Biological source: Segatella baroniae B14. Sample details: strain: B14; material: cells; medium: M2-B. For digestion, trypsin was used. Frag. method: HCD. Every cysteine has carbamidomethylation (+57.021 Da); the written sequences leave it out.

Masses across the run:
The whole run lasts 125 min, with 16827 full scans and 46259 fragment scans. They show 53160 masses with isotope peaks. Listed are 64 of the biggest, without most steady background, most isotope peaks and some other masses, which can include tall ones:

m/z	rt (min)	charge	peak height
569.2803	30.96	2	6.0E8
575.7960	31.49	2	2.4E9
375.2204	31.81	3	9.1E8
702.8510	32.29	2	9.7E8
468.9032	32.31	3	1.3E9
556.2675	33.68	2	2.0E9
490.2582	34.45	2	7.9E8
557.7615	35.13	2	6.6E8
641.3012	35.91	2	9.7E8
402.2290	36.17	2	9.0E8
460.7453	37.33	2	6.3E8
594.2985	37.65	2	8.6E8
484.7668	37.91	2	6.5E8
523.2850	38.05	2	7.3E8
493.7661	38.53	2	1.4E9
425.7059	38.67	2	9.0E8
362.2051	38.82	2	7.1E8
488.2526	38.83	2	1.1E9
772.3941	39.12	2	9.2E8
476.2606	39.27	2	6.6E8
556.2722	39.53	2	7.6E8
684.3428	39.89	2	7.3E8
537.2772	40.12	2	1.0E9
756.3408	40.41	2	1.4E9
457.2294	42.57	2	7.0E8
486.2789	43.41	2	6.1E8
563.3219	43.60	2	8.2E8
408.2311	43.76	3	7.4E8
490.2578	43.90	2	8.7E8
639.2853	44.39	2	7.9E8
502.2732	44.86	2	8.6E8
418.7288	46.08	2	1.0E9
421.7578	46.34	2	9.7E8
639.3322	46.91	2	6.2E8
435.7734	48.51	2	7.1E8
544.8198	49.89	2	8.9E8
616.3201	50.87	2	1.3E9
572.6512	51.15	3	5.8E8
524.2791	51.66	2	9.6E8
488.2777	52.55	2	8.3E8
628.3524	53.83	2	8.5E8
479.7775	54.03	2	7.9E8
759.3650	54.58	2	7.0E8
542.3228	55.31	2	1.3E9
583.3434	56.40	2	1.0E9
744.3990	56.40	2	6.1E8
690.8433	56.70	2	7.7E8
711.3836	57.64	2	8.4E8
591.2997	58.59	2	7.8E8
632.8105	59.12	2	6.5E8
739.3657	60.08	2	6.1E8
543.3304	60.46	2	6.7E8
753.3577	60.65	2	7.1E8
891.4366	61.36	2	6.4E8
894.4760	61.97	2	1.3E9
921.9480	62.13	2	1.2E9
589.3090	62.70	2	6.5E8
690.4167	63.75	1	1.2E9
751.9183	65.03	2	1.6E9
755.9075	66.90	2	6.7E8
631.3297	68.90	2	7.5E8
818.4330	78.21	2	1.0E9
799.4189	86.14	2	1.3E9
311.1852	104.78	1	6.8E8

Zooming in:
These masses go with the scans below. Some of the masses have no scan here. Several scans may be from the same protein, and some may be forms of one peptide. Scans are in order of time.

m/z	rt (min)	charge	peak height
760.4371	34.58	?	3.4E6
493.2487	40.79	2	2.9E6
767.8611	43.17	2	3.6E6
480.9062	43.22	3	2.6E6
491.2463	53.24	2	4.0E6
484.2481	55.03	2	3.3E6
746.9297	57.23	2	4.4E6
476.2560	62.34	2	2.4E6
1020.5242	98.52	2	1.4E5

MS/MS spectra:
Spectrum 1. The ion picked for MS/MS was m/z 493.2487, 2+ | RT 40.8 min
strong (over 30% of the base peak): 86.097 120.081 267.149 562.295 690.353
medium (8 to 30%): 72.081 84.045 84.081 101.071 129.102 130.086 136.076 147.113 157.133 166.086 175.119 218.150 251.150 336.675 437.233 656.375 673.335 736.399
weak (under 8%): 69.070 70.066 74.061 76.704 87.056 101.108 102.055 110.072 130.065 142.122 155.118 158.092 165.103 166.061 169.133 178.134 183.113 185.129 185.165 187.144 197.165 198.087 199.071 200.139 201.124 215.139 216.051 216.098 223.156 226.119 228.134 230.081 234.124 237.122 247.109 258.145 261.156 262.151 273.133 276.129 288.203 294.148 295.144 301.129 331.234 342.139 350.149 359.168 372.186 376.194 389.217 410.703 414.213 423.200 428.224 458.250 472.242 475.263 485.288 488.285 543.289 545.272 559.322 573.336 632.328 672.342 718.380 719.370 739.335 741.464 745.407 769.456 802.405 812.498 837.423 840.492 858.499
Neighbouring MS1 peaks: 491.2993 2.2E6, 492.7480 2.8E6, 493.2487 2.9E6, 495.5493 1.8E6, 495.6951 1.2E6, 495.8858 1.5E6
Best match: FFQSVNSR with an M+1 precursor 99%
Protein: Zinc-ribbon domain-containing protein (PBR_1322, D8DWR6, Segatella baroniae)
Annotated peaks: imm(F) = 120.081; a2 = 267.149; y6 = 690.353; y5 = 562.295; imm(V) = 72.081; imm(Q) = 101.071; y1 = 175.119; y6-H2O^2+ = 336.675; imm(Q-NH3) = 84.045; y3 = 376.194; y4 = 475.263; y6-H2O = 672.342; b2 = 295.144; y7 = 837.423; y3-NH3 = 359.168; y2 = 262.151; b3 = 423.200; y1-NH3 = 158.092; imm(N) = 87.056; internal QS = 216.098; internal QS-H2O = 198.087; y7-NH3^2+ = 410.703; y5-NH3 = 545.272

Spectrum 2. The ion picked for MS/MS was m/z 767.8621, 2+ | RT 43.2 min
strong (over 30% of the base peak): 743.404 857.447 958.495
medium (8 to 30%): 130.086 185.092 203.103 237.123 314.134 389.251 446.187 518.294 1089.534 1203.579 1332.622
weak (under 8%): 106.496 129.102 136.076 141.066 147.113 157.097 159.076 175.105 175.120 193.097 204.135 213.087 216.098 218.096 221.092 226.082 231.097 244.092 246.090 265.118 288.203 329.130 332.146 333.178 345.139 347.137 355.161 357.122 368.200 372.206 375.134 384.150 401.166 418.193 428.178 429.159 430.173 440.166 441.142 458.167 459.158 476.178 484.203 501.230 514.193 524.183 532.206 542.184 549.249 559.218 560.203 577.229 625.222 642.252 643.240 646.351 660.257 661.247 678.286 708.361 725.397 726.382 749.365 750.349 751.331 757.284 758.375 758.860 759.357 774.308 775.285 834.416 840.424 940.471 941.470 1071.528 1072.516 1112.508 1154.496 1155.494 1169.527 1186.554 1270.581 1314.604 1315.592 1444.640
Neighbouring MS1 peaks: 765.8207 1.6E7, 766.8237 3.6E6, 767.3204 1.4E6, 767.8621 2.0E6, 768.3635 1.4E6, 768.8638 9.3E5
Best match: TTENMTNPQETLR 99%
Protein: Zinc-ribbon domain-containing protein (PBR_1322, D8DWR6, Segatella baroniae)
Annotated peaks: y6 = 743.404; y8 = 958.495; y7 = 857.447; y10 = 1203.579; y9 = 1089.534; b2-H2O = 185.092; y11 = 1332.622; b2 = 203.103; y3 = 389.251; b4 = 446.187; b3-H2O = 314.134; y4 = 518.294; b5 = 577.229; a2 = 175.105; internal EN = 244.092; y11-NH3 = 1315.592; internal TEN = 345.139; y1 = 175.120; y5 = 646.351; y7-NH3 = 840.424; y10-NH3 = 1186.554; y6-NH3 = 726.382; y2 = 288.203; internal EN-H2O = 226.082; internal NM = 246.090; y11-H2O = 1314.604; b4-H2O = 428.178; internal TE = 231.097; b5-H2O = 559.218; b4-NH3 = 429.159; internal ENM = 375.134; y6-H2O = 725.397; precursor-H2O^2+ iso1 = 759.357; y8-NH3 = 941.470; internal TN = 216.098; internal NMT = 347.137; b5-NH3 = 560.203; b6-NH3 = 661.247; b3 = 332.146; y6^2+ = 372.206; internal NMT-H2O = 329.130; y9-H2O = 1071.528; b7-H2O = 774.308; precursor-H2O^2+ = 758.860; internal PQE = 355.161; internal ENM-H2O = 357.122; internal TENM = 476.178; b7-NH3 = 775.285; internal NM-CO = 218.096; a4 = 418.193; y9-NH3 = 1072.516; internal TE-H2O = 213.087

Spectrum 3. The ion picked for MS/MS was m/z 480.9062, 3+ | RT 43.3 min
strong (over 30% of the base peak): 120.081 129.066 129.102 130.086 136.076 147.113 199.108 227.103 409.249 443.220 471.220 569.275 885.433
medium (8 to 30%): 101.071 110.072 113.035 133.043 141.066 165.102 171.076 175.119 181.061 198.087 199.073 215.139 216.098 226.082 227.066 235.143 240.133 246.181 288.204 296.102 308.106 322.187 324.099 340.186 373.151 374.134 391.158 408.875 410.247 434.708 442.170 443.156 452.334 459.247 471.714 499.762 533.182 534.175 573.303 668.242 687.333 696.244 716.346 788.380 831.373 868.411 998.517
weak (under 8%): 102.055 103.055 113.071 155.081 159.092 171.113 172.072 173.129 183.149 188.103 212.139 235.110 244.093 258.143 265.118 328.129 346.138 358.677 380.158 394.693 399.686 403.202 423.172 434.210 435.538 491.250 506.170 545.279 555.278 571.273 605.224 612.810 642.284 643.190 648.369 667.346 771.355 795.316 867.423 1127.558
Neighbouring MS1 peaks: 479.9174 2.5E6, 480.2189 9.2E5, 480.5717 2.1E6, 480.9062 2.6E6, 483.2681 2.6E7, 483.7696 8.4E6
Best match: TNPELPTNNHFR with an M+1 precursor 99%
Protein: Zinc-ribbon domain-containing protein (PBR_1322, D8DWR6, Segatella baroniae)
Annotated peaks: y7 = 885.433; imm(F) = 120.081; y7^2+ = 443.220; b2 = 216.098; y6 = 788.380; internal PEL = 340.186; y8 = 998.517; b2-NH3 = 199.073; y8^2+ = 499.762; y5 = 687.333; y2 = 322.187; y1 = 175.119; y7-NH3^2+ = 434.708; imm(H) = 110.072; y10^3+ = 408.875; y7-NH3 = 868.411; b2-H2O = 198.087; y3 = 459.247; y6^2+ = 394.693; y9 = 1127.558; a2 = 188.103; y10^2+ = 612.810; y8-NH3^2+ = 491.250; y7-H2O^2+ = 434.210; y6-NH3 = 771.355; imm(E) = 102.055; b5 = 555.278; b8 = 867.423

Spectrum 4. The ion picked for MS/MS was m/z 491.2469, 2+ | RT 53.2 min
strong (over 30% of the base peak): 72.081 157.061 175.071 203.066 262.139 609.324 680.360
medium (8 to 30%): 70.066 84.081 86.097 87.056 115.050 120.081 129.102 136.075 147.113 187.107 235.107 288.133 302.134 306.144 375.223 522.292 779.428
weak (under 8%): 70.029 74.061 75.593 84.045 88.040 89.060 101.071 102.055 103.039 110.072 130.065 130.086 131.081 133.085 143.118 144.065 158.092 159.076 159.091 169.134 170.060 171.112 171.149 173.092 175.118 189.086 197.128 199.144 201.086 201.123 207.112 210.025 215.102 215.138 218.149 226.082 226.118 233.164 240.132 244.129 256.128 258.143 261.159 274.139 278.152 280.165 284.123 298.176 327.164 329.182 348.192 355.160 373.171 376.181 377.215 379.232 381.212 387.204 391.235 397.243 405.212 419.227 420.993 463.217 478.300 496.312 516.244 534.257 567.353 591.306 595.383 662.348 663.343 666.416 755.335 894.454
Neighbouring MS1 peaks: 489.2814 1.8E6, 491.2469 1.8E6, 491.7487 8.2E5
Best match: SDVASFIDK 99%
Protein: Zinc-ribbon domain-containing protein (PBR_1322, D8DWR6, Segatella baroniae)
Annotated peaks: imm(V) = 72.081; y6 = 680.360; b2 = 203.066; y5 = 609.324; y2 = 262.139; a2 = 175.071; imm(L/I) = 86.097; y7 = 779.428; y3 = 375.223; imm(F) = 120.081; b3 = 302.134; y1 = 147.113; internal ASF-H2O = 288.133; y1-H2O = 129.102; internal ASF = 306.144; imm(K-NH3) = 84.081; internal DV-CO = 187.107; y4 = 522.292; internal SF = 235.107; internal AS-CO = 131.081; y1-NH3 = 130.086; internal VA = 171.112; internal VA-CO = 143.118; internal SF-CO = 207.112; y6-H2O = 662.348; y2-H2O = 244.129; a3 = 274.139; b3-H2O = 284.123; internal ASFI = 419.227; internal SFID = 463.217; internal FI-CO = 233.164; imm(D) = 88.040; internal VAS = 258.143; internal VASF = 405.212; internal DV = 215.102; y8 = 894.454; b4-H2O = 355.160; internal VAS-H2O = 240.132; internal SFI = 348.192; b4 = 373.171; y7-H2O^2+ = 381.212; internal AS = 159.076; internal FI = 261.159

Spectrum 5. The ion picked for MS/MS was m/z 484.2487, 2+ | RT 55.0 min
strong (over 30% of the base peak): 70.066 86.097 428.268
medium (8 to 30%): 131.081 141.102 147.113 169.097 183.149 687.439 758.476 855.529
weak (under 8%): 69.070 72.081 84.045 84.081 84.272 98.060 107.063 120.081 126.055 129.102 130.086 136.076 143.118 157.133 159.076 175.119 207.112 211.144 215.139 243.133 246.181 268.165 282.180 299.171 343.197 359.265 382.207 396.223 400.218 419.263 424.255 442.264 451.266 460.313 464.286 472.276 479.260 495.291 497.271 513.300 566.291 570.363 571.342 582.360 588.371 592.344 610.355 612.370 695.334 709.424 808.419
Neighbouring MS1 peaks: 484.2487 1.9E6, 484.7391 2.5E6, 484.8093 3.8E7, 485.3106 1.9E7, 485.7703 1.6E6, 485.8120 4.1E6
Best match: SALEDYIR with an M+1 precursor 75%; other 25%
Protein: Zinc-ribbon domain-containing protein (PBR_1322, D8DWR6, Segatella baroniae), if the peptide is right
Annotated peaks: imm(L/I) = 86.097; a2 = 131.081; y5 = 695.334; y4 = 566.291; b2 = 159.076; y3 = 451.266; y6 = 808.419; y1 = 175.119; imm(E-H2O) = 84.045; imm(Y) = 136.076

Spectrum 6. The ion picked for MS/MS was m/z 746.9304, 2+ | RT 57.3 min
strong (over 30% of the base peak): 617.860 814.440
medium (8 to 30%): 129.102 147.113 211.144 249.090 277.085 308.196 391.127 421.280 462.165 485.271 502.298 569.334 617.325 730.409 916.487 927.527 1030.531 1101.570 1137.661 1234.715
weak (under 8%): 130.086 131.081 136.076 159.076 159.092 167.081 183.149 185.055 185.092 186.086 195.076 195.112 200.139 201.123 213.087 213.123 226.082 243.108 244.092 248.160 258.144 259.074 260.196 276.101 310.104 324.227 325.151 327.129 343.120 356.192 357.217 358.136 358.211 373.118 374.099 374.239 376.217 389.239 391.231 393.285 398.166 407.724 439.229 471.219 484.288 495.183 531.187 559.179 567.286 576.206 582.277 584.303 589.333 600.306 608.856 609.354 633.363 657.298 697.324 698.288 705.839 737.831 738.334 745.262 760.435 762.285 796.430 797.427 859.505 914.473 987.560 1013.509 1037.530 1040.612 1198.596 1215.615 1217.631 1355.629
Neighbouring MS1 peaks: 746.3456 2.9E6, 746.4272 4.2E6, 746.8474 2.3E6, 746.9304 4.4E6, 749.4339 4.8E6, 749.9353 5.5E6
Best match: SAVPPIIPQNVQTK with an M+1 precursor 99%
Protein: Zinc-ribbon domain-containing protein (PBR_1322, D8DWR6, Segatella baroniae)
Annotated peaks: y11^2+ = 617.860; y7 = 814.440; internal PPII = 421.280; y1 = 147.113; y10 = 1137.661; internal PPI = 308.196; y11 = 1234.715; y1-H2O = 129.102; y8 = 927.527; y10^2+ = 569.334; y1-NH3 = 130.086; b2 = 159.076; y2 = 248.160; y3-H2O = 358.211; internal PII = 324.227; b3 = 258.144; y11-H2O^2+ iso1 = 609.354; internal PQNVQ = 567.286; y9 = 1040.612; internal PQNV = 439.229; y11-H2O^2+ = 608.856; a2 = 131.081; y7^2+ = 407.724; y3 = 376.217; y7-H2O iso1 = 797.427; y7-H2O = 796.430; y5 = 589.333

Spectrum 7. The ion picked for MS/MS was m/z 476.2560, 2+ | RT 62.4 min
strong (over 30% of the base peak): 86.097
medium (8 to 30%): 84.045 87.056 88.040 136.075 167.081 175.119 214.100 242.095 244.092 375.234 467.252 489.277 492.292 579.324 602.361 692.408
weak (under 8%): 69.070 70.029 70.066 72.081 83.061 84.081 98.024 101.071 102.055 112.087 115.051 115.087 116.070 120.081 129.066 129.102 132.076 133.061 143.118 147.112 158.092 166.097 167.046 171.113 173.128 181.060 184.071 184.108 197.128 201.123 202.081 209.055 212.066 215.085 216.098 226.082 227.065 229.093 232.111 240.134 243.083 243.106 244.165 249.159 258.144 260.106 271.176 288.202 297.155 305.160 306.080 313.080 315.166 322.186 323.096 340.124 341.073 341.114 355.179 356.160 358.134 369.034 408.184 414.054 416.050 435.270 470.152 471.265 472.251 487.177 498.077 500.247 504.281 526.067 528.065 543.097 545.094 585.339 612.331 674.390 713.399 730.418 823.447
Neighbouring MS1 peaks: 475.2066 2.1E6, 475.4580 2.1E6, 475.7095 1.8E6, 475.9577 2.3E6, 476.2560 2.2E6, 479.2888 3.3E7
Best match: QMISGLFR 99%
Protein: Zinc-ribbon domain-containing protein (PBR_1322, D8DWR6, Segatella baroniae)
Annotated peaks: imm(L/I) = 86.097; y5 = 579.324; y1 = 175.119; imm(Q-NH3) = 84.045; precursor-H2O^2+ = 467.252; y6 = 692.408; y4 = 492.292; b2-H2O = 242.095; a1 = 101.071; a2 = 232.111; y1-NH3 = 158.092; internal IS-CO = 173.128; internal GL-CO = 143.118; imm(F) = 120.081; y2 = 322.186; internal IS = 201.123; b2 = 260.106; internal ISG-H2O = 240.134; y2-NH3 = 305.160; internal ISG = 258.144; b2-NH3 = 243.083; imm(R-NH3) = 112.087; b3-H2O = 355.179; y3 = 435.270; y7 = 823.447; b3-NH3 = 356.160; internal GL = 171.113

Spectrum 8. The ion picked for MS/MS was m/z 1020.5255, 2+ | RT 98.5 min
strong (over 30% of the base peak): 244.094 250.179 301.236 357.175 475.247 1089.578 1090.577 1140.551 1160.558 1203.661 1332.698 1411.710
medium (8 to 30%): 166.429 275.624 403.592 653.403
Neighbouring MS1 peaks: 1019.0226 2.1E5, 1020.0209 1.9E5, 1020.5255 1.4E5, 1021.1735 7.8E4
Best match: NELGLTATVEEVMTSFLGK with an M+1 precursor 60%; other 40%
Protein: Zinc-ribbon domain-containing protein (PBR_1322, D8DWR6, Segatella baroniae), if the peptide is right
Annotated peaks: b2 = 244.094; y10 = 1140.551; b3 = 357.175; y13 = 1411.710

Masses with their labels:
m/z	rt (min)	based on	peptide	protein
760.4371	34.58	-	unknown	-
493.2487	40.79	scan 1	FFQSVNSR with an M+1 precursor	Zinc-ribbon domain-containing protein (D8DWR6)
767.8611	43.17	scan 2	TTENMTNPQETLR	Zinc-ribbon domain-containing protein (D8DWR6)
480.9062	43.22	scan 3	TNPELPTNNHFR with an M+1 precursor	Zinc-ribbon domain-containing protein (D8DWR6)
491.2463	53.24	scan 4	SDVASFIDK	Zinc-ribbon domain-containing protein (D8DWR6)
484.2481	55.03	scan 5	SALEDYIR with an M+1 precursor (uncertain)	Zinc-ribbon domain-containing protein (D8DWR6), if the peptide is right
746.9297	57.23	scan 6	SAVPPIIPQNVQTK with an M+1 precursor	Zinc-ribbon domain-containing protein (D8DWR6)
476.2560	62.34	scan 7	QMISGLFR	Zinc-ribbon domain-containing protein (D8DWR6)
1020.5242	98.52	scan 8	NELGLTATVEEVMTSFLGK with an M+1 precursor (uncertain)	Zinc-ribbon domain-containing protein (D8DWR6), if the peptide is right

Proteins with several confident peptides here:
- Scans 1, 2, 3, 4, 6 and 7: 6 peptides of Zinc-ribbon domain-containing protein (PBR_1322, D8DWR6, Segatella baroniae). These scans cover residues 60-86, 285-292, 294-301, 326-334 and 378-389 of its 410 residues. Scans 5 and 8 may belong here too.